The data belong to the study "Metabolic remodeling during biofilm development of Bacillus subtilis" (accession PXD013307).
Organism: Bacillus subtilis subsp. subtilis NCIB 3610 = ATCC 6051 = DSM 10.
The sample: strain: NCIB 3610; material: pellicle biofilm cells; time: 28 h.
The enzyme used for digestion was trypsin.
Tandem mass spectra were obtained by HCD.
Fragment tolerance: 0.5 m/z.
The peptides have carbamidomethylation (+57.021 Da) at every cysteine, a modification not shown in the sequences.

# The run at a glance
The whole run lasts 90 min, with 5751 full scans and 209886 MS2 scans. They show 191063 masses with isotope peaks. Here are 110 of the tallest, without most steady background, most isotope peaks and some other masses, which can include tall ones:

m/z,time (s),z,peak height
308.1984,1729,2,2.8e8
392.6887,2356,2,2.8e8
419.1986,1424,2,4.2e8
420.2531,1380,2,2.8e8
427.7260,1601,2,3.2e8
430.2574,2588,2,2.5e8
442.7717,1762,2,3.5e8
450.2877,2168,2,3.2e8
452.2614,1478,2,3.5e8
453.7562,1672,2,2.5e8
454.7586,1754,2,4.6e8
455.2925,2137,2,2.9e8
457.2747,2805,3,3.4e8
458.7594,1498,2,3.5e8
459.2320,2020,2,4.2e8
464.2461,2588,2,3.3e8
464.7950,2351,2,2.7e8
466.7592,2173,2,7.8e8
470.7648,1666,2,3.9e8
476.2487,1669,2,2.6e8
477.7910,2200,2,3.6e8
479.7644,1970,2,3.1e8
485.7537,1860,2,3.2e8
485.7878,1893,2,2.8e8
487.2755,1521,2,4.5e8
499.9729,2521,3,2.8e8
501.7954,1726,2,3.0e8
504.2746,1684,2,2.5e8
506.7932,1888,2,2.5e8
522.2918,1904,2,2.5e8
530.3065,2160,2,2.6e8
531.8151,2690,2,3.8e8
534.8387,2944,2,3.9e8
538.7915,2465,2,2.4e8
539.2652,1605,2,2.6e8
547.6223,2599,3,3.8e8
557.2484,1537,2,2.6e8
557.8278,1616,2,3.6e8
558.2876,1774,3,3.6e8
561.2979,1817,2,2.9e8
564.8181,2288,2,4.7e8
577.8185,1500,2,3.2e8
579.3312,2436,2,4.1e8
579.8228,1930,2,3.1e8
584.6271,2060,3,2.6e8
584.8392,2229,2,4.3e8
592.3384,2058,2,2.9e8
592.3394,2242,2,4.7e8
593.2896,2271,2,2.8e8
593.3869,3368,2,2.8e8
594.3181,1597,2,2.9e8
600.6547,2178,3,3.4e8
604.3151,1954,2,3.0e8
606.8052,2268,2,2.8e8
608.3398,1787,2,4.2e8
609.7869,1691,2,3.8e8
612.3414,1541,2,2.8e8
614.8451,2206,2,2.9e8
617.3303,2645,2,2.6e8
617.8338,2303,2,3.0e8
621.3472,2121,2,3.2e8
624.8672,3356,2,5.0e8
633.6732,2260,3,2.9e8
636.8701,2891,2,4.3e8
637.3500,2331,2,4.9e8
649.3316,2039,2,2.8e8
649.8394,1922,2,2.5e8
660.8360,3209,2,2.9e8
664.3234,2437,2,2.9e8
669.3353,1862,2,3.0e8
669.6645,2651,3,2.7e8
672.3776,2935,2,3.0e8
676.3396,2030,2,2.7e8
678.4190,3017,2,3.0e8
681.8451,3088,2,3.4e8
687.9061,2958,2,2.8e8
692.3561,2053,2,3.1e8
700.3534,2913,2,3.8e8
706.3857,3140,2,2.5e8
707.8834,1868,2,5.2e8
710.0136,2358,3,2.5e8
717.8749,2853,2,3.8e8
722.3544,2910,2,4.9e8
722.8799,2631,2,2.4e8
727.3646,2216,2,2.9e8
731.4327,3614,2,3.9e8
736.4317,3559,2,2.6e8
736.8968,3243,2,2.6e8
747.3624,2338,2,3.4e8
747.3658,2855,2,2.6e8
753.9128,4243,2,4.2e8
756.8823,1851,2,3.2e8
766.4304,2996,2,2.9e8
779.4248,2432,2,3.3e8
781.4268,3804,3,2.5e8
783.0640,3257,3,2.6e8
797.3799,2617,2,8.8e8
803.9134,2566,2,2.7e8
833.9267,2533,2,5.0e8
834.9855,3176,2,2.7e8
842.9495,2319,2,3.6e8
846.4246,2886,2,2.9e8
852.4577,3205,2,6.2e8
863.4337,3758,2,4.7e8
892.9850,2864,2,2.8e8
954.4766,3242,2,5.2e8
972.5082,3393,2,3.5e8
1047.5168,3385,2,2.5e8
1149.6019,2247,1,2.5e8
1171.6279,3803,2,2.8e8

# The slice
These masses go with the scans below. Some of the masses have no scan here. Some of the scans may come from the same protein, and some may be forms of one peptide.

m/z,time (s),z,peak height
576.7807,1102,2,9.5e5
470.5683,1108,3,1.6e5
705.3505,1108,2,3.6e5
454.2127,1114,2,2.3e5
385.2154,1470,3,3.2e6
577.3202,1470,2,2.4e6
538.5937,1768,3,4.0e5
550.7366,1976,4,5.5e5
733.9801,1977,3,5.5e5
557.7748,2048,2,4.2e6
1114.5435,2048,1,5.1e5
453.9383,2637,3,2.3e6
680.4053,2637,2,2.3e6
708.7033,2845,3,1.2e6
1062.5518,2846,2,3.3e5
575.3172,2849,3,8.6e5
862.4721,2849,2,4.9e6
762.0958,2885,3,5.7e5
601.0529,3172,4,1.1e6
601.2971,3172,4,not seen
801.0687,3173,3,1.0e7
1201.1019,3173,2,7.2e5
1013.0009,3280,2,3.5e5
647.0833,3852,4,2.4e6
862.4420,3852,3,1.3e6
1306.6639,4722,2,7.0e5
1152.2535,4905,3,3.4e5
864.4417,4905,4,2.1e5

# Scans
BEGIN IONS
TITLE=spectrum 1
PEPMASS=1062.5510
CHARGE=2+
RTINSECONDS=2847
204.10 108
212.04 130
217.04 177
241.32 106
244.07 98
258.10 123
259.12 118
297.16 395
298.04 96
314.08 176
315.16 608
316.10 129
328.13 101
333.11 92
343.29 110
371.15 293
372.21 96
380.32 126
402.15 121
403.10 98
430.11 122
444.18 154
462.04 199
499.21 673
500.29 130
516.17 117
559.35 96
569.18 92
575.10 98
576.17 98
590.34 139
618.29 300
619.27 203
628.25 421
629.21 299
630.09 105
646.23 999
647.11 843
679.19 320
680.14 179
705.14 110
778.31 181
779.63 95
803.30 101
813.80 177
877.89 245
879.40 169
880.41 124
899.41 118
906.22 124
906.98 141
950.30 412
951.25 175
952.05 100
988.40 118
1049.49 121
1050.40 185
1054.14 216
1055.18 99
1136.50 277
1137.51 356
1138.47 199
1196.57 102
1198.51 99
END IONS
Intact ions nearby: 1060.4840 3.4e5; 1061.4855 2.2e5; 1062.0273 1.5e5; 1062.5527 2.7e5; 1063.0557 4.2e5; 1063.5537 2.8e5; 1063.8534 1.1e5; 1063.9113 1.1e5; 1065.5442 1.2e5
Ranking: {"ALEGKFPNMSVATVYNNLR": 0.99}
Source protein: Peroxide operon regulator (perR, P71086)
Peak labels: b3 at 314.08; b4 at 371.15; b4 13C at 372.21; y3 at 402.15; b5 at 499.21; b5 13C at 500.29; y4 at 516.17; a6 at 618.29; b6-H2O at 628.25; b6 at 646.23; y5 at 679.19; y5 13C at 680.14; y6 at 778.31; y7 at 879.40; y8 at 950.30; y8 13C at 951.25; b9 at 988.40; y9 at 1049.49; y10 at 1136.50

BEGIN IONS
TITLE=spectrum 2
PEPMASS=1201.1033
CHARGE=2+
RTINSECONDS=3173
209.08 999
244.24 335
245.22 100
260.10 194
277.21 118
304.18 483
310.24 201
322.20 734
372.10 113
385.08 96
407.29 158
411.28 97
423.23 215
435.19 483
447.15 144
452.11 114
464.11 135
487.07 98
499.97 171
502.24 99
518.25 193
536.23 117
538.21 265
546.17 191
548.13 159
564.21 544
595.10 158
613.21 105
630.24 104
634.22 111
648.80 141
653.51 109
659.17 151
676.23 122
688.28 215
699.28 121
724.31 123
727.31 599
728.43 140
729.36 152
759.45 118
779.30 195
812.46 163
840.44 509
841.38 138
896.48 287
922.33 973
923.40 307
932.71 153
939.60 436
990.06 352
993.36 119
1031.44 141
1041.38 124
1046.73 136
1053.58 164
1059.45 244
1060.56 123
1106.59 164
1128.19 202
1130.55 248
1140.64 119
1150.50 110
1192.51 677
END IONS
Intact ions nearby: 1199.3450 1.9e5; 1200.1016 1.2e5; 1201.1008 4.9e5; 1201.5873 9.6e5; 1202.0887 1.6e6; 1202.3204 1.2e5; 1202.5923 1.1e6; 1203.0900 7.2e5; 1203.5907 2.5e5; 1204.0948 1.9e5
Ranking: {"HAILEYLVNSMAHPTADDIYK": 0.99}
Source protein: Peroxide operon regulator (perR, P71086)
Peak labels: b2 at 209.08; b3-H2O at 304.18; y2 at 310.24; b3 at 322.20; a4 at 407.29; y3 at 423.23; b4 at 435.19; a5 at 536.23; y4 at 538.21; b5 at 564.21; a6 at 699.28; y6 at 724.31; b6 at 727.31; b6 13C at 728.43; a7 at 812.46; b7 at 840.44; b7 13C at 841.38; y8 at 922.33; y8 13C at 923.40; b8 at 939.60; b18++ at 990.06; b9 at 1053.58; y9 at 1059.45; y9 13C at 1060.56; b20++ at 1128.19; y10 at 1130.55; b10 at 1140.64

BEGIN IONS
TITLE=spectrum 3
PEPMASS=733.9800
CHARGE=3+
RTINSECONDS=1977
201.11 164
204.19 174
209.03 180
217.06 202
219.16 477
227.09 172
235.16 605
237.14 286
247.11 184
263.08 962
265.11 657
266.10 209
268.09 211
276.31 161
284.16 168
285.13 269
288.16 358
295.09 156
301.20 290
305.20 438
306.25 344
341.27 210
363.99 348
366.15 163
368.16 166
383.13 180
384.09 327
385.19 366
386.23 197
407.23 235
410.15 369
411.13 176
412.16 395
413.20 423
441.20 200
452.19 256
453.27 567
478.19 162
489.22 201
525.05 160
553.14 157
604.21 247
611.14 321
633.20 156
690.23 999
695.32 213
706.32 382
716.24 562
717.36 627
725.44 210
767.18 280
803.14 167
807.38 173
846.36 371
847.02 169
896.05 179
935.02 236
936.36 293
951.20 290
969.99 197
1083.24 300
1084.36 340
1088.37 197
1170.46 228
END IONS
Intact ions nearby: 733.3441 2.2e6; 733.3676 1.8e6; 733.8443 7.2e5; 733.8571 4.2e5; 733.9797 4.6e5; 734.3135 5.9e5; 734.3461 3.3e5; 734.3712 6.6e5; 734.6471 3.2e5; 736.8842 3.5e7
Ranking: {"FDFVTSDHYHAICENCGK": 0.99}
Source protein: Peroxide operon regulator (perR, P71086)
Peak labels: y2 at 204.19; a2 at 235.16; b2 at 263.08; y3 at 363.99; y6++ at 384.09; b3 at 410.15; y4 at 478.19; b12++ at 717.36; y6 at 767.18; y14++ at 846.36; y15++ at 896.05; y8 at 951.20; y9 at 1088.37

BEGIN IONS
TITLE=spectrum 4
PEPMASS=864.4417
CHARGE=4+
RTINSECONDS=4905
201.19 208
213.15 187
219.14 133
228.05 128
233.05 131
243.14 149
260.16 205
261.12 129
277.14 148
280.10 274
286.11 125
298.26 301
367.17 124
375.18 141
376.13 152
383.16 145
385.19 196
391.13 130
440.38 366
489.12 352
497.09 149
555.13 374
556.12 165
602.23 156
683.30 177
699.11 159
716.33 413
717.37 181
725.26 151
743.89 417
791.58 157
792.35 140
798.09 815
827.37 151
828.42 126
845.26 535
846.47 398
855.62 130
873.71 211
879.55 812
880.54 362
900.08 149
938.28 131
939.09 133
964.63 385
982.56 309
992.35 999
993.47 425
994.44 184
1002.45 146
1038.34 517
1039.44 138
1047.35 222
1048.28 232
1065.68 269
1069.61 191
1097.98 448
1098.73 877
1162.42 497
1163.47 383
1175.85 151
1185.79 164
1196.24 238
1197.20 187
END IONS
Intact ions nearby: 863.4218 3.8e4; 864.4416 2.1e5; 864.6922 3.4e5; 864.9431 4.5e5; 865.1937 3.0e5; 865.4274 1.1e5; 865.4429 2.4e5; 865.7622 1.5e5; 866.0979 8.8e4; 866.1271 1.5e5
Ranking: {"VIGDTTGVFQNIFHTPAEFFAGIFENINDLK": 0.99}
Source protein: Cell shape-determining protein MreC (mreC, Q01466)
Peak labels: b2 at 213.15; y2-NH3 at 243.14; y2 at 260.16; b4-H2O at 367.17; y3 at 375.18; b4 at 385.19; y4 at 489.12; y5 at 602.23; y6 at 716.33; y6 13C at 717.37; b8-H2O at 725.26; y7-H2O at 827.37; y7 at 845.26; b17++ at 900.08; b18++ at 964.63; y8 at 992.35; y8 13C at 993.47; b19++ at 1038.34; y10 at 1162.42; y10 13C at 1163.47; b22++ at 1175.85

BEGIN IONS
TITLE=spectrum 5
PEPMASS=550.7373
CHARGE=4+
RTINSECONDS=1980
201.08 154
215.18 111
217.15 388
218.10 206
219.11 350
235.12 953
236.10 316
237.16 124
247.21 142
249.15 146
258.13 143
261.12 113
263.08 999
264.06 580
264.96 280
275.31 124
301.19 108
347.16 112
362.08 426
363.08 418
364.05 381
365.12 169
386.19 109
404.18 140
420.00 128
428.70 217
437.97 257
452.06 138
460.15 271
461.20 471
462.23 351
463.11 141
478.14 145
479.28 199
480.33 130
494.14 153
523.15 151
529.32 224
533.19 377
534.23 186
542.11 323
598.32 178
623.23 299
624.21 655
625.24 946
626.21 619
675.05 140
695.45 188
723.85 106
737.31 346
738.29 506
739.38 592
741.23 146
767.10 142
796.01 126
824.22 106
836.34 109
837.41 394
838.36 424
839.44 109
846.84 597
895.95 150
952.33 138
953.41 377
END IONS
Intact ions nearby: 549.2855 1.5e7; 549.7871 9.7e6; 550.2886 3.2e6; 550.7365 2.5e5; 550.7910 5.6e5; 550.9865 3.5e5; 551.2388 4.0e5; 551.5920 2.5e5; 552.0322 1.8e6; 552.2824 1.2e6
The same neutral mass as scan 3, in a different charge state and at about the same time. Shared peaks include that scan's b2, y4, y6, y14++ and y15++.
Ranking: {"FDFVTSDHYHAICENCGK": 0.99}
Source protein: Peroxide operon regulator (perR, P71086)
Peak labels: a2 at 235.12; b2 at 263.08; y3-NH3 at 347.16; y4-H2O at 460.15; y4 at 478.14; b10++ at 625.24; y6 at 767.10; y13++ at 796.01; y14++ at 846.84; y15++ at 895.95

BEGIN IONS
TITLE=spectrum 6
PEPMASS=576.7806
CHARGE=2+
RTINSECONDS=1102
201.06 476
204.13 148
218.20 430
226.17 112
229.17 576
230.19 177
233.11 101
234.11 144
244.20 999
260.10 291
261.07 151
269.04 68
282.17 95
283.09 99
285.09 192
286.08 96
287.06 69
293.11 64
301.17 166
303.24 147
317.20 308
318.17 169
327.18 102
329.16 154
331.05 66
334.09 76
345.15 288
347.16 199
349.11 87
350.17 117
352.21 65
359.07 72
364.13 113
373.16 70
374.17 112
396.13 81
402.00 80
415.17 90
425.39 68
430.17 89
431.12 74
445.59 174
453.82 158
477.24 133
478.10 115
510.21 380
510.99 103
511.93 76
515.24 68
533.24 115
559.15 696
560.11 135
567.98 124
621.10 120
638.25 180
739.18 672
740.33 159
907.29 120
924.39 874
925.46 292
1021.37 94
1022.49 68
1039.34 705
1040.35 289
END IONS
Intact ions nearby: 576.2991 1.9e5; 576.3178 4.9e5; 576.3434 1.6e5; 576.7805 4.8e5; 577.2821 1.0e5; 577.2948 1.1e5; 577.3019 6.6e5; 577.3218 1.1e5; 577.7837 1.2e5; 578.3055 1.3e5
Ranking: {"LDGQTQYEAK": 0.99}
Source protein: Cell shape-determining protein MreC (mreC, Q01466)
Peak labels: a2 at 201.06; y2 at 218.20; b2 at 229.17; b3-NH3 at 269.04; b3 at 286.08; y3-H2O at 329.16; y3 at 347.16; b4-H2O at 396.13; y7-H2O++ at 425.39; y4 at 510.21; b5 at 515.24; precursor-H2O++ at 567.98; y5 at 638.25; y6 at 739.18; y6 13C at 740.33; y8 at 924.39; y8 13C at 925.46; y9-H2O at 1021.37; y9 at 1039.34; y9 13C at 1040.35

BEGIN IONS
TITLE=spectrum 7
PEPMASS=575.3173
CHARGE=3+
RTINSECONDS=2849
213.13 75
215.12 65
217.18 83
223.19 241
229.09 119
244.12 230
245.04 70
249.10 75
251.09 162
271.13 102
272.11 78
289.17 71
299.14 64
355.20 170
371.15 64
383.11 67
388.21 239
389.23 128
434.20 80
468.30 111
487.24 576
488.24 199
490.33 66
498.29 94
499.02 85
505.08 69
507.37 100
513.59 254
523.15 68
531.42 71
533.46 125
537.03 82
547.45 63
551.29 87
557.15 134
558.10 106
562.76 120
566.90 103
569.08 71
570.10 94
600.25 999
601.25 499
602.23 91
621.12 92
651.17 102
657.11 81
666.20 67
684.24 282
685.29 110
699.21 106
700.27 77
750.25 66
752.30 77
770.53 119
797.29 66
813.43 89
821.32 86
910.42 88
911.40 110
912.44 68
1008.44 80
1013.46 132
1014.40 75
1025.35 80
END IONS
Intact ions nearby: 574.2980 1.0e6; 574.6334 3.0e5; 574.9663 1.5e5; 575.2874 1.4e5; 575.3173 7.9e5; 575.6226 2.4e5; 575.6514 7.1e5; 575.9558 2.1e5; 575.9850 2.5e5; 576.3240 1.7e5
Ranking: {"PAADLTDLNNVIVVNR": 0.99}
Source protein: Cell shape-determining protein MreC (mreC, Q01466)
Peak labels: y4++ at 244.12; y2-H2O at 271.13; y2 at 289.17; b4 at 355.20; y3-NH3 at 371.15; y3 at 388.21; b5 at 468.30; y4 at 487.24; y4 13C at 488.24; b10++ at 513.59; b6-H2O at 551.29; b11++ at 562.76; y5 at 600.25; y5 13C at 601.25; b7-H2O at 666.20; b7 at 684.24; y6 at 699.21; b8 at 797.29; y7 at 813.43; b9 at 911.40; b9 13C at 912.44; b10 at 1025.35

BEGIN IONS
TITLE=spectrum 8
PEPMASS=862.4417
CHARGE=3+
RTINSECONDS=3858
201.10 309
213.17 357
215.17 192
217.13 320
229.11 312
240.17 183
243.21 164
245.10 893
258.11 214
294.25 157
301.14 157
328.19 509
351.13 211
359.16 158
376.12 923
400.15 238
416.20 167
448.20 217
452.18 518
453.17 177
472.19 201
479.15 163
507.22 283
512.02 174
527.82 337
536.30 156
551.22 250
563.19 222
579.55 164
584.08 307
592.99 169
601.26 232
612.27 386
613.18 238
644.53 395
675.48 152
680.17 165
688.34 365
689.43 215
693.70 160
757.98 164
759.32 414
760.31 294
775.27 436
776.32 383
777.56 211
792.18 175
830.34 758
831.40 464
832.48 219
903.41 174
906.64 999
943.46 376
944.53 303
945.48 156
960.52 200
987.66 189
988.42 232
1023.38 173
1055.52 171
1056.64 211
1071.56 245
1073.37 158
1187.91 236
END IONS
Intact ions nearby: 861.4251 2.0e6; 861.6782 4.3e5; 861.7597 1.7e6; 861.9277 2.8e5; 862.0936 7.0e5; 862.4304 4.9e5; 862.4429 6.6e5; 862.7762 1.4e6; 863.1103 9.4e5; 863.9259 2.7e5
Ranking: {"IVDFHYPGLDEVEQLAAHVTGFK": 0.99}
Source protein: Peroxide operon regulator (perR, P71086)
Peak labels: b2 at 213.17; y2 at 294.25; b3 at 328.19; y3 at 351.13; y4 at 452.18; y4 13C at 453.17; y9++ at 472.19; y10++ at 536.30; y5 at 551.22; y11++ at 601.26; b5 at 612.27; y6 at 688.34; y6 13C at 689.43; b13++ at 757.98; y7 at 759.32; b6 at 775.27; y8 at 830.34; y8 13C at 831.40; y9 at 943.46; y18++ at 987.66; y10 at 1071.56

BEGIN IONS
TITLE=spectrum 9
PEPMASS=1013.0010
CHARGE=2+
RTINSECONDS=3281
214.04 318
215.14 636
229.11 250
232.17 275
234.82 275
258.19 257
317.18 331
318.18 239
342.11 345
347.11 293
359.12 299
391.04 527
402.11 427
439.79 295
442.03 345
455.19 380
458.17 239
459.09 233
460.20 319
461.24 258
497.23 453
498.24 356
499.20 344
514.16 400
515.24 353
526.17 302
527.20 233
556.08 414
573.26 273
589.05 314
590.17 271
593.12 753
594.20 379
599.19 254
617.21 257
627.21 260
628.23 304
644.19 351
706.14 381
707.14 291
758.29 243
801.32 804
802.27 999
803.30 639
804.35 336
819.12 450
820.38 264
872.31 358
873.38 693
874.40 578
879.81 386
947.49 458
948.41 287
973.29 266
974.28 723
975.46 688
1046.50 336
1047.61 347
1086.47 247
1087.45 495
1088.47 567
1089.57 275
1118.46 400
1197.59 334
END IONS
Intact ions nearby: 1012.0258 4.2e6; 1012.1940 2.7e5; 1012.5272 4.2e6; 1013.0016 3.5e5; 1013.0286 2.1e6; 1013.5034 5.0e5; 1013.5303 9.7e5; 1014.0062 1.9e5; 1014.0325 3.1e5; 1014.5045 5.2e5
Ranking: {"SSGLNNFTSAVQLLSDTDR": 0.99}
Source protein: Cell shape-determining protein MreC (mreC, Q01466)
Peak labels: b3-H2O at 214.04; b3 at 232.17; y3 at 391.04; b5-NH3 at 442.03; b6-NH3 at 556.08; b6 at 573.26; y5 at 593.12; y5 13C at 594.20; y6 at 706.14; y7 at 819.12; y8 at 947.49; y8 13C at 948.41; y9 at 1046.50

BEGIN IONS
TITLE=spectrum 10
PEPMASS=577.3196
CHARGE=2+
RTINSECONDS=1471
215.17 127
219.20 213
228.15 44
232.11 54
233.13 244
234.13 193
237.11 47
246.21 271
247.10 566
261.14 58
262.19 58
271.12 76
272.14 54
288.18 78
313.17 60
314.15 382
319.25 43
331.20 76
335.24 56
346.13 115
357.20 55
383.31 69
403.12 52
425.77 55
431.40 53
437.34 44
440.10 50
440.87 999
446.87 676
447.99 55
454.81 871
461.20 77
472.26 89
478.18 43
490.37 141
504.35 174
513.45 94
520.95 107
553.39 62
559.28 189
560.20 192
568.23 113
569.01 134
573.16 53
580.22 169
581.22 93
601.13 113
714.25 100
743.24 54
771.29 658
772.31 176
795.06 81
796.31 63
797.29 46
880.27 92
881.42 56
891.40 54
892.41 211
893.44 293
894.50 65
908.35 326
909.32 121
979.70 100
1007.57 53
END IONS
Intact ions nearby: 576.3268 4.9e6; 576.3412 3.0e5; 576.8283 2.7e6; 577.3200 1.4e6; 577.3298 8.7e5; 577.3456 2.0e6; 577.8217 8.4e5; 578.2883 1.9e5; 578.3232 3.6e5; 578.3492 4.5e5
Ranking: {"SLRDELGHVK": 0.99}
Source protein: Cell shape-determining protein MreC (mreC, Q01466)
Peak labels: y2-H2O at 228.15; y2 at 246.21; b3 at 357.20; y3 at 383.31; y4 at 440.10; b8++ at 454.81; b4 at 472.26; b9++ at 504.35; y5 at 553.39; precursor-H2O++ at 568.23; b5 at 601.13; b6 at 714.25; b7 at 771.29; b7 13C at 772.31; b8-NH3 at 891.40; b8 at 908.35; b8 13C at 909.32; b9 at 1007.57

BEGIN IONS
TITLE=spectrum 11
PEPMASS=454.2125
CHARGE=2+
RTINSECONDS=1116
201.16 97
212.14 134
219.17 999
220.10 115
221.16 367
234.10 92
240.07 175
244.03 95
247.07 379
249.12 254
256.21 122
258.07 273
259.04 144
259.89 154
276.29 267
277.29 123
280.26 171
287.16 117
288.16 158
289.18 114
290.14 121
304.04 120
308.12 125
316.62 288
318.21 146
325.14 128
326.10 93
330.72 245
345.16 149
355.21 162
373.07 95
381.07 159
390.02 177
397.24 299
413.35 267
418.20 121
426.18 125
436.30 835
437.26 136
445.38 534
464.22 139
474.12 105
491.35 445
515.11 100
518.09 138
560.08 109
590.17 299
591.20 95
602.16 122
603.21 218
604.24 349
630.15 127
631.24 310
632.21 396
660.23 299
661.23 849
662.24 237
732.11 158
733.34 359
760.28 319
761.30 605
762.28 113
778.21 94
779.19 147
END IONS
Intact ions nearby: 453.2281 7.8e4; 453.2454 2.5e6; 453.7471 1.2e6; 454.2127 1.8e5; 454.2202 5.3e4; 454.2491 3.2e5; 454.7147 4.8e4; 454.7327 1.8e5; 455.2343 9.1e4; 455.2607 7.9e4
Ranking: {"DMAVTNEK": 0.99}
Source protein: Cell shape-determining protein MreC (mreC, Q01466)
Peak labels: a2 at 219.17; b2 at 247.07; y2 at 276.29; a3 at 290.14; b3 at 318.21; y3 at 390.02; precursor-H2O++ at 445.38; y4 at 491.35; b5 at 518.09; y5 at 590.17; y5 13C at 591.20; b6 at 632.21; y6 at 661.23; y6 13C at 662.24; b7 at 761.30; b7 13C at 762.28

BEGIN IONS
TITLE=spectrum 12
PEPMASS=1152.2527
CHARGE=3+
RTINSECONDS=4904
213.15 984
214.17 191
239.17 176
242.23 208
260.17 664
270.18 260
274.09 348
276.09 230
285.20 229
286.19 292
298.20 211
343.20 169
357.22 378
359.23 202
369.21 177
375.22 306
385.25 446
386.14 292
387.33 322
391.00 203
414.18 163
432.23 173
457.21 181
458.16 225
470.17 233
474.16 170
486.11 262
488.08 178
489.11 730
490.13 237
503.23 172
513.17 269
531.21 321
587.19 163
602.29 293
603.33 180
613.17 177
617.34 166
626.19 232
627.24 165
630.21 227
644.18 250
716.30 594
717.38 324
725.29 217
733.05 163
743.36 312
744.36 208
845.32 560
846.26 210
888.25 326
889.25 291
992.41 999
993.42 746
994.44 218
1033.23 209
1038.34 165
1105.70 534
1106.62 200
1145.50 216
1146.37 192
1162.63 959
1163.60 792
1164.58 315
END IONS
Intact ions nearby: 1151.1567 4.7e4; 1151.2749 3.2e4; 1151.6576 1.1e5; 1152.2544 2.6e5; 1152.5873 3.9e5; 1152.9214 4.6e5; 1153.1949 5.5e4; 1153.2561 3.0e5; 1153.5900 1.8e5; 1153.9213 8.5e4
The same neutral mass as scan 4, at another charge and at about the same time. Shared peaks include scan 4's y2, y3, y4, y5, y6, y7, y8 and y10.
Ranking: {"VIGDTTGVFQNIFHTPAEFFAGIFENINDLK": 0.99}
Source protein: Cell shape-determining protein MreC (mreC, Q01466)
Peak labels: b2 at 213.15; a3 or y2-H2O at 242.23; y2 at 260.17; b3 at 270.18; y3 at 375.22; b4 at 385.25; b5 at 486.11; y4 at 489.11; y4 13C at 490.13; b6 at 587.19; y5 at 602.29; y11++ at 617.34; b7-H2O at 626.19; b7 at 644.18; y6 at 716.30; y6 13C at 717.38; b8-H2O at 725.29; b8 at 743.36; y7 at 845.32; y7 13C at 846.26; y8 at 992.41; y8 13C at 993.42; b19++ at 1038.34; y9 or y19++ at 1105.70; y10-NH3 at 1145.50; y10 at 1162.63; y10 13C at 1163.60

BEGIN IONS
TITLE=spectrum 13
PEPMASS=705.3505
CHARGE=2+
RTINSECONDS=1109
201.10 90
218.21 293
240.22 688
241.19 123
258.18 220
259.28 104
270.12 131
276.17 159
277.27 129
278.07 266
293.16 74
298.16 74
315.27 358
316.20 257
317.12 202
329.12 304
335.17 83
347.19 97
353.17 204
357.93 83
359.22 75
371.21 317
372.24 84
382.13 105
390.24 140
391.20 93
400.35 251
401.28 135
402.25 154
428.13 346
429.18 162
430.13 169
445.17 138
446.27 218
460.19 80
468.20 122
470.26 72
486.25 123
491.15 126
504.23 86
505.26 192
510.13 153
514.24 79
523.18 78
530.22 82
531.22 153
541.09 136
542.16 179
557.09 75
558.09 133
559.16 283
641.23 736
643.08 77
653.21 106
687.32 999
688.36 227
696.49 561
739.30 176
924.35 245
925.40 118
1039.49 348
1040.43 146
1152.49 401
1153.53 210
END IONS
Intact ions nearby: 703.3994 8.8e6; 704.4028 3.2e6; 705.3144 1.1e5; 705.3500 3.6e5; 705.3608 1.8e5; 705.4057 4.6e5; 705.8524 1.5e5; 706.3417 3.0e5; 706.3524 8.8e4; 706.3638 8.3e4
Compared with scan 6, this peptide measures about 257.14 Da heavier. Shared peaks include that scan's y2, y3, y4, y6, y8 and y9. Shifted by that mass: that scan's b2 to 486.25 (b4 here).
Ranking: {"EKLDGQTQYEAK": 0.99}
Source protein: Cell shape-determining protein MreC (mreC, Q01466)
Peak labels: y2-NH3 at 201.10; y2 at 218.21; b2-H2O at 240.22; b2 at 258.18; y3-H2O at 329.12; y3 at 347.19; b3-H2O at 353.17; b3 at 371.21; b3 13C at 372.24; b4-H2O at 468.20; b4 at 486.25; y4 at 510.13; y11++ at 641.23; b6-H2O at 653.21; precursor-H2O++ at 696.49; y6 at 739.30; y8 at 924.35; y8 13C at 925.40; y9 at 1039.49; y9 13C at 1040.43; y10 at 1152.49; y10 13C at 1153.53

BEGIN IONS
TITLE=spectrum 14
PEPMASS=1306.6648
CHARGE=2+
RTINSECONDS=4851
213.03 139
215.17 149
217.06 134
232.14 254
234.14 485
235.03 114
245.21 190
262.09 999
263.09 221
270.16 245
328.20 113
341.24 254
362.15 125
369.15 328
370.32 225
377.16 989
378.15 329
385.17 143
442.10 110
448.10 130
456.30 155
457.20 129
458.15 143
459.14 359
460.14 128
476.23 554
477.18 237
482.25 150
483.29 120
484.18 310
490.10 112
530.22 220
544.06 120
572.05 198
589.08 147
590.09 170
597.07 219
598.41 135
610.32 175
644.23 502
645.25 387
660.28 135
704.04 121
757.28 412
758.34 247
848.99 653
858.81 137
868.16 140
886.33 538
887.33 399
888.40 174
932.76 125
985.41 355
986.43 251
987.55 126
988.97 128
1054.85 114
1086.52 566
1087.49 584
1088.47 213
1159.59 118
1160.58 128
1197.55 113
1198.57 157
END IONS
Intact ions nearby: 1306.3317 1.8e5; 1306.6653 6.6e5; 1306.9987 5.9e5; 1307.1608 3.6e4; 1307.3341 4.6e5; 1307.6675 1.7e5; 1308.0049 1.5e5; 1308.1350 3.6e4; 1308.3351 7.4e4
Ranking: no confident match

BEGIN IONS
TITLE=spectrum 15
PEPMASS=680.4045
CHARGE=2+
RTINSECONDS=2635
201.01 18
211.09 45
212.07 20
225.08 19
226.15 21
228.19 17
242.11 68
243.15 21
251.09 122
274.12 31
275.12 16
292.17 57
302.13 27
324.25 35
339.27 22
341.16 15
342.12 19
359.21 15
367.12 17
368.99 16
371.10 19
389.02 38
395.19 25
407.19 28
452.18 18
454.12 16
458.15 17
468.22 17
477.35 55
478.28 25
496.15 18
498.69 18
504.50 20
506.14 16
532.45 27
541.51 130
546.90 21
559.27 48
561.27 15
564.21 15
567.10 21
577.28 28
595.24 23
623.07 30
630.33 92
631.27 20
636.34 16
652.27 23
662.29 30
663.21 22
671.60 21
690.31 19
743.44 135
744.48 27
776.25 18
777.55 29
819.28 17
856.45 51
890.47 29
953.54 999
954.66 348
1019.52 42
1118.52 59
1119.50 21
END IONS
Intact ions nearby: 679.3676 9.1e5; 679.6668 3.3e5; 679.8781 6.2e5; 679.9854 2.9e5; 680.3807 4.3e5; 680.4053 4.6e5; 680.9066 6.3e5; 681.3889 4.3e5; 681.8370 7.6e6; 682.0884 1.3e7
Ranking: {"DYKPILATVIAR": 0.99}
Source protein: Cell shape-determining protein MreC (mreC, Q01466)
Peak labels: a2 at 251.09; y3 at 359.21; b3-H2O at 389.02; b3 at 407.19; y9++ at 477.35; y10++ at 541.51; y5 at 559.27; y6 at 630.33; y6 13C at 631.27; y7 at 743.44; y7 13C at 744.48; y8 at 856.45; y9 at 953.54; y9 13C at 954.66

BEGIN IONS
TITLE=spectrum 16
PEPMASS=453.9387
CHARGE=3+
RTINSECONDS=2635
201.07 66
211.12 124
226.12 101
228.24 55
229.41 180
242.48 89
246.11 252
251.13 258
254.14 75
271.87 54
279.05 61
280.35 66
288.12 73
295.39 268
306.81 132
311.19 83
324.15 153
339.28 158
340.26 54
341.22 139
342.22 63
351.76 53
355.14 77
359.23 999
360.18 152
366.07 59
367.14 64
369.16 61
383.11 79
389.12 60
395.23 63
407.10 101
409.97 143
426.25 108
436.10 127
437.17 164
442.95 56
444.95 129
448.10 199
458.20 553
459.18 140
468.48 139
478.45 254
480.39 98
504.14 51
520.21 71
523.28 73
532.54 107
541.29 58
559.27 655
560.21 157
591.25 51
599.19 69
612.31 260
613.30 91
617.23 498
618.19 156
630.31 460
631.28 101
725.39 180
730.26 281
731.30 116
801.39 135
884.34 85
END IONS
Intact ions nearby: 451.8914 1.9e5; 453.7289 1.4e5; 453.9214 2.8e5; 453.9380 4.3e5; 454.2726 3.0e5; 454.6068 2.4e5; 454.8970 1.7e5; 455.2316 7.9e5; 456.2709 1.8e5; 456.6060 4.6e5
Same neutral mass as scan 15, in a different charge state and at about the same time. The peaks in common include scan 15's b3, y3, y5 and y6.
Ranking: {"DYKPILATVIAR": 0.99}
Source protein: Cell shape-determining protein MreC (mreC, Q01466)
Peak labels: y2 at 246.11; b2 at 279.05; y3 at 359.23; y3 13C at 360.18; b3-H2O at 389.12; b3 at 407.10; precursor-H2O+++ at 448.10; y4 at 458.20; y4 13C at 459.18; b4 at 504.14; y5 at 559.27; y5 13C at 560.21; b5-H2O at 599.19; y6-H2O at 612.31; y6-H2O 13C at 613.30; b5 at 617.23; b5 13C at 618.19; y6 at 630.31; y6 13C at 631.28; y7-H2O at 725.39; b6 at 730.26; b6 13C at 731.30; b7 at 801.39

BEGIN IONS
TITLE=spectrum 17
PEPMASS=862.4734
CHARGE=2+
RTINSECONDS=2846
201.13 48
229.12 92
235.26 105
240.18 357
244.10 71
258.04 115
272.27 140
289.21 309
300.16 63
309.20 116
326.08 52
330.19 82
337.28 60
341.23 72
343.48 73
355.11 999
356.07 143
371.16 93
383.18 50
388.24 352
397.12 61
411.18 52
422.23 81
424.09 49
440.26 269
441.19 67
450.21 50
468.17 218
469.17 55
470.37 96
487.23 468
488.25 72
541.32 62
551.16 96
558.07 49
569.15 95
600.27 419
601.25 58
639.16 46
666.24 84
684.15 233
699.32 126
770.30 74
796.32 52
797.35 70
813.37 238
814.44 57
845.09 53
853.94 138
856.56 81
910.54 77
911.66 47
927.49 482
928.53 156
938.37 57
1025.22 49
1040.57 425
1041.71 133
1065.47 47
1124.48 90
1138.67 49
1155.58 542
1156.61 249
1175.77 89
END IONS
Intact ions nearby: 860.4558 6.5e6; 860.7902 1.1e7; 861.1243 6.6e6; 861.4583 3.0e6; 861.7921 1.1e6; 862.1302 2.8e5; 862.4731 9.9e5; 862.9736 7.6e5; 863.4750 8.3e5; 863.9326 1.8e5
The same neutral mass as scan 7, in a different charge state and at about the same time. Shared peaks include scan 7's b7, b8, y2, y3, y4, y5, y6 and y7.
Ranking: {"PAADLTDLNNVIVVNR": 0.99}
Source protein: Cell shape-determining protein MreC (mreC, Q01466)
Peak labels: b3 at 240.18; y2 at 289.21; b4-H2O at 337.28; b4 at 355.11; b4 13C at 356.07; y3-NH3 at 371.16; y3 at 388.24; a5 at 440.26; b5-H2O at 450.21; b5 at 468.17; y4 at 487.23; y4 13C at 488.25; a6 at 541.32; b6-H2O at 551.16; b6 at 569.15; y5 at 600.27; y5 13C at 601.25; b7-H2O at 666.24; b7 at 684.15; y6 at 699.32; y7-NH3 at 796.32; b8 at 797.35; y7 at 813.37; y7 13C at 814.44; y8-NH3 at 910.54; y8-NH3 13C at 911.66; y8 at 927.49; y8 13C at 928.53; y9 at 1040.57; y9 13C at 1041.71; b11 at 1124.48; y10-NH3 at 1138.67; y10 at 1155.58; y10 13C at 1156.61

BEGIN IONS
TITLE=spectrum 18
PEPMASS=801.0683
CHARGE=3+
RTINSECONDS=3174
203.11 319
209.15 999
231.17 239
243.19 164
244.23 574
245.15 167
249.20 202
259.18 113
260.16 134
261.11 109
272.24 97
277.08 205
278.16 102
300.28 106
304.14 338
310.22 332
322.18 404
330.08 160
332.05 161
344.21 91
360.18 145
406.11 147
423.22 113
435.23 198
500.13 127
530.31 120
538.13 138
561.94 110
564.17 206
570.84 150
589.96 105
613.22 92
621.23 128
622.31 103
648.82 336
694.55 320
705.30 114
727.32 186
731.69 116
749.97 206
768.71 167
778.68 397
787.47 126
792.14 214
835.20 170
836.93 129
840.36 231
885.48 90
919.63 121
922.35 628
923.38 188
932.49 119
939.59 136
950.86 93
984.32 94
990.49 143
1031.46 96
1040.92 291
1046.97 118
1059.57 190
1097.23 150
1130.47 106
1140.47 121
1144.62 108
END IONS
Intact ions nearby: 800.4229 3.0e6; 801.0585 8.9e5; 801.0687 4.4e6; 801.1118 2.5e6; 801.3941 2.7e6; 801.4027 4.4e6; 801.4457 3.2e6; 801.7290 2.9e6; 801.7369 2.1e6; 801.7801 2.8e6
The same neutral mass as scan 2, in a different charge state and at about the same time. The peaks in common include scan 2's b8, b10, y2, y3, y4, y8, y9 and y10.
Ranking: {"HAILEYLVNSMAHPTADDIYK": 0.99}
Source protein: Peroxide operon regulator (perR, P71086)
Peak labels: b2 at 209.15; b3-H2O at 304.14; y2 at 310.22; b3 at 322.18; y3 at 423.22; b4 at 435.23; y9++ at 530.31; y4 at 538.13; b10-H2O++ at 561.94; b5 at 564.17; b10++ at 570.84; b6 at 727.32; b7 at 840.36; y16++ at 919.63; y8 at 922.35; y8 13C at 923.38; b17++ at 932.49; b8 at 939.59; y17++ at 984.32; y18++ at 1040.92; b19++ at 1046.97; y9 at 1059.57; y19++ at 1097.23; y10 at 1130.47; b10 at 1140.47

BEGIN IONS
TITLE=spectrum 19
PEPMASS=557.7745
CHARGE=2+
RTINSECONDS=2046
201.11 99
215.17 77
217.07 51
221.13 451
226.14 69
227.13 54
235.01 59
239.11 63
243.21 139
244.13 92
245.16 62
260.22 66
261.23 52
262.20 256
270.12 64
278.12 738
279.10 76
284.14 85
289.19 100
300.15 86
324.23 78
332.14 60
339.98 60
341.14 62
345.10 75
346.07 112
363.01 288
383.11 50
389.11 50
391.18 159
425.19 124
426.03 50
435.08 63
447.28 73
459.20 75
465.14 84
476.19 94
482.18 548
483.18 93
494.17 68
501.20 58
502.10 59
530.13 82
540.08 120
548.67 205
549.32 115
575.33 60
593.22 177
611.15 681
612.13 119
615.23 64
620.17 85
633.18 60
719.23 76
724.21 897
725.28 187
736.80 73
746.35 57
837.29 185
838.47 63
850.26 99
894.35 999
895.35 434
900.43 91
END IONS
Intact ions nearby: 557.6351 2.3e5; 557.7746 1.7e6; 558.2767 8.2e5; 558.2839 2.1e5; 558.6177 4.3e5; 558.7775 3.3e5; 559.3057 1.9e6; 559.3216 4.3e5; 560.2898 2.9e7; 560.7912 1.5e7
Ranking: {"GYGLIEGYDK": 0.99}
Source protein: Cell shape-determining protein MreC (mreC, Q01466)
Peak labels: b2 at 221.13; b3-H2O at 260.22; y2 at 262.20; b3 at 278.12; y6++ or a4 at 363.01; b4 at 391.18; y3 at 425.19; y4-NH3 at 465.14; y4 at 482.18; y4 13C at 483.18; precursor-H2O++ at 548.67; y5-H2O at 593.22; y5 at 611.15; y5 13C at 612.13; b6-H2O at 615.23; b6 at 633.18; y6 at 724.21; y6 13C at 725.28; y7 at 837.29; y7 13C at 838.47; y8 at 894.35; y8 13C at 895.35

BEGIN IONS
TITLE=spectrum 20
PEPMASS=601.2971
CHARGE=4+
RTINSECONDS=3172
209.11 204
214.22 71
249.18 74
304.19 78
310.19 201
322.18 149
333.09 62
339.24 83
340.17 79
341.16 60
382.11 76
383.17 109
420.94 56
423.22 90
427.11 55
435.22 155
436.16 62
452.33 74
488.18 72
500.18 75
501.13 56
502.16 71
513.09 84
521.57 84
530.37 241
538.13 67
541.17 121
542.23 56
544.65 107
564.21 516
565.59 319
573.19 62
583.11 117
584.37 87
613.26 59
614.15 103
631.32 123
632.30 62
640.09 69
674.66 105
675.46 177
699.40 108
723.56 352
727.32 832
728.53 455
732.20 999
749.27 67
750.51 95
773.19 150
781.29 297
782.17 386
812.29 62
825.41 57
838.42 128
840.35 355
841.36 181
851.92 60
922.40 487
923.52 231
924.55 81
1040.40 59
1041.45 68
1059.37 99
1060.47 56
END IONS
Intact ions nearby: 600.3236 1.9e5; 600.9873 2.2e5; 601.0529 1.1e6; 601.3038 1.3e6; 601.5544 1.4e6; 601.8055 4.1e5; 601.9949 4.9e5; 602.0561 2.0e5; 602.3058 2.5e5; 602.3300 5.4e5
Relative to scan 2, this peptide measures about 0.97 Da heavier. Recurring here: scan 2's b4, b5, b6, y2, y3, y4, y8 and y9.
Ranking: {"HAILEYLVN[+0.9840]SMAHPTADDIYK": 0.85}
Source protein: Peroxide operon regulator (perR, P71086)
Peak labels: b2 at 209.11; b3-H2O at 304.19; y2 at 310.19; b3 at 322.18; y3 at 423.22; b4 at 435.22; b4 13C at 436.16; y9++ at 530.37; y4 at 538.13; b5 at 564.21; y10++ at 565.59; y11++ at 631.32; y12++ at 674.66; b6 at 727.32; y13++ or y19+++ at 732.20; y14++ at 782.17; y7 at 825.41; y15++ at 838.42; b7 or b15++ at 840.35; y8 at 922.40; y8 13C at 923.52; y9 at 1059.37; y9 13C at 1060.47

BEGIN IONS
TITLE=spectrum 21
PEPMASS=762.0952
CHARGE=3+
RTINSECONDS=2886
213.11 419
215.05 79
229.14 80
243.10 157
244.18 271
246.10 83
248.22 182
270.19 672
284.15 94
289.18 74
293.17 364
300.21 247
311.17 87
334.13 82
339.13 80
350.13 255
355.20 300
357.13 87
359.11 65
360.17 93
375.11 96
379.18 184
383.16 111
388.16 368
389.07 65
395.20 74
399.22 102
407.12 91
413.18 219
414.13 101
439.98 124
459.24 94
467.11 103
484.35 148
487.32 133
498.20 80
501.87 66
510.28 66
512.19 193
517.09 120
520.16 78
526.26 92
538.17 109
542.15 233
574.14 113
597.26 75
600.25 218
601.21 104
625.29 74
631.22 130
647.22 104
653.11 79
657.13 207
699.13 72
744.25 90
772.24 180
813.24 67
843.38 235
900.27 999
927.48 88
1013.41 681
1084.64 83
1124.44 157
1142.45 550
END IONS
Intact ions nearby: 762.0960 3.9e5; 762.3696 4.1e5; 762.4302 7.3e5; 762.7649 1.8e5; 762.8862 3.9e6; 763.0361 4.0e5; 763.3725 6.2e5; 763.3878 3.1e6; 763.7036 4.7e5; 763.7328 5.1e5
Relative to scan 17, the neutral mass is about 560.33 Da heavier. The peaks in common include that scan's y2, y3, y4, y5 and y8.
Ranking: {"VAYVKPAADLTDLNNVIVVNR": 0.90}
Source protein: Cell shape-determining protein MreC (mreC, Q01466)
Peak labels: y4++ at 244.18; y2 at 289.18; b3 at 334.13; y6++ at 350.13; y3 at 388.16; y3 13C at 389.07; y4 at 487.32; y5 at 600.25; y5 13C at 601.21; b16++ at 843.38; y8 at 927.48

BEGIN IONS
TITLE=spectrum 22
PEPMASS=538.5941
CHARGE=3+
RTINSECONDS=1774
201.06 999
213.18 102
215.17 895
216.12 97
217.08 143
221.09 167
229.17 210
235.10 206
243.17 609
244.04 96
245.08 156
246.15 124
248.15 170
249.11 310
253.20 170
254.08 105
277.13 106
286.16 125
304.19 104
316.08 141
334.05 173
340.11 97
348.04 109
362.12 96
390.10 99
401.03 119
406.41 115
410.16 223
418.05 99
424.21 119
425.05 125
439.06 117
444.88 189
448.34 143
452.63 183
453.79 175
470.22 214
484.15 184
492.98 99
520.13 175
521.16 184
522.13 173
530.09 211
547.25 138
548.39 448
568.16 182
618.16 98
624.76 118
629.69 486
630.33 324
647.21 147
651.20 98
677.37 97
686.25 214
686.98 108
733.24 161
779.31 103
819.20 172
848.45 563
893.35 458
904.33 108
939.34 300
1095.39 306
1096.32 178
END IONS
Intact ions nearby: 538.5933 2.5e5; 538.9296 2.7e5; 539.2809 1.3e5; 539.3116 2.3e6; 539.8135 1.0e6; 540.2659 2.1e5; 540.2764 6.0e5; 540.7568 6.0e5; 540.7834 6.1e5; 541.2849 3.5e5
Ranking: {"LEIYGVCQECSKK": 0.99}
Source protein: Peroxide operon regulator (perR, P71086)
Peak labels: a2 at 215.17; b2 at 243.17; y3 at 362.12; y6++ at 390.10; y7++ at 470.22; y9++ at 548.39; y10++ at 629.69; y5 at 651.20; y11++ at 686.25; y6 at 779.31; y7 at 939.34; y9 at 1095.39; y9 13C at 1096.32

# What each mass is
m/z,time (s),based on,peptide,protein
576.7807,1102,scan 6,LDGQTQYEAK,mreC
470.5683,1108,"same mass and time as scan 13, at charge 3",EKLDGQTQYEAK,mreC
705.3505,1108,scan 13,EKLDGQTQYEAK,mreC
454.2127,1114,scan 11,DMAVTNEK,mreC
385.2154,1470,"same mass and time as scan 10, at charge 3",SLRDELGHVK,mreC
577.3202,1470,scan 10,SLRDELGHVK,mreC
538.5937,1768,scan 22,LEIYGVCQECSKK,perR
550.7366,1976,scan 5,FDFVTSDHYHAICENCGK,perR
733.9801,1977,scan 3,FDFVTSDHYHAICENCGK,perR
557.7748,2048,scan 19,GYGLIEGYDK,mreC
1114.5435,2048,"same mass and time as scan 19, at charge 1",GYGLIEGYDK,mreC
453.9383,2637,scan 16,DYKPILATVIAR,mreC
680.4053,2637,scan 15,DYKPILATVIAR,mreC
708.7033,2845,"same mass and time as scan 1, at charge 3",ALEGKFPNMSVATVYNNLR,perR
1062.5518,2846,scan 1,ALEGKFPNMSVATVYNNLR,perR
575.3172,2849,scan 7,PAADLTDLNNVIVVNR,mreC
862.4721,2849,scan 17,PAADLTDLNNVIVVNR,mreC
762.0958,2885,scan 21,VAYVKPAADLTDLNNVIVVNR,mreC
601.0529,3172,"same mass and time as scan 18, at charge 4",HAILEYLVNSMAHPTADDIYK,perR
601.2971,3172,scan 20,HAILEYLVN[+0.9840]SMAHPTADDIYK,perR
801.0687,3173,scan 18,HAILEYLVNSMAHPTADDIYK,perR
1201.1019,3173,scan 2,HAILEYLVNSMAHPTADDIYK,perR
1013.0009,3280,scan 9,SSGLNNFTSAVQLLSDTDR,mreC
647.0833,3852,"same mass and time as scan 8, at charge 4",IVDFHYPGLDEVEQLAAHVTGFK,perR
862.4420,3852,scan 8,IVDFHYPGLDEVEQLAAHVTGFK,perR
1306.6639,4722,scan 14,not assigned,-
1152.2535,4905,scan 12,VIGDTTGVFQNIFHTPAEFFAGIFENINDLK,mreC
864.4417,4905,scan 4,VIGDTTGVFQNIFHTPAEFFAGIFENINDLK,mreC

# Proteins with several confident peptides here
- Scans 1, 2, 3, 5, 8, 18, 20 and 22: 5 peptides of Peroxide operon regulator (perR, P71086). These scans cover residues 25-64, 84-124 and 130-142 of its 145 residues.
- Scans 4, 6, 7, 9, 10, 11, 12, 13, 15, 16, 17, 19 and 21: 10 peptides of Cell shape-determining protein MreC (mreC, Q01466). These scans cover residues 36-66, 77-88, 98-107, 111-122, 144-151, 160-178, 194-203 and 258-278 of its 290 residues.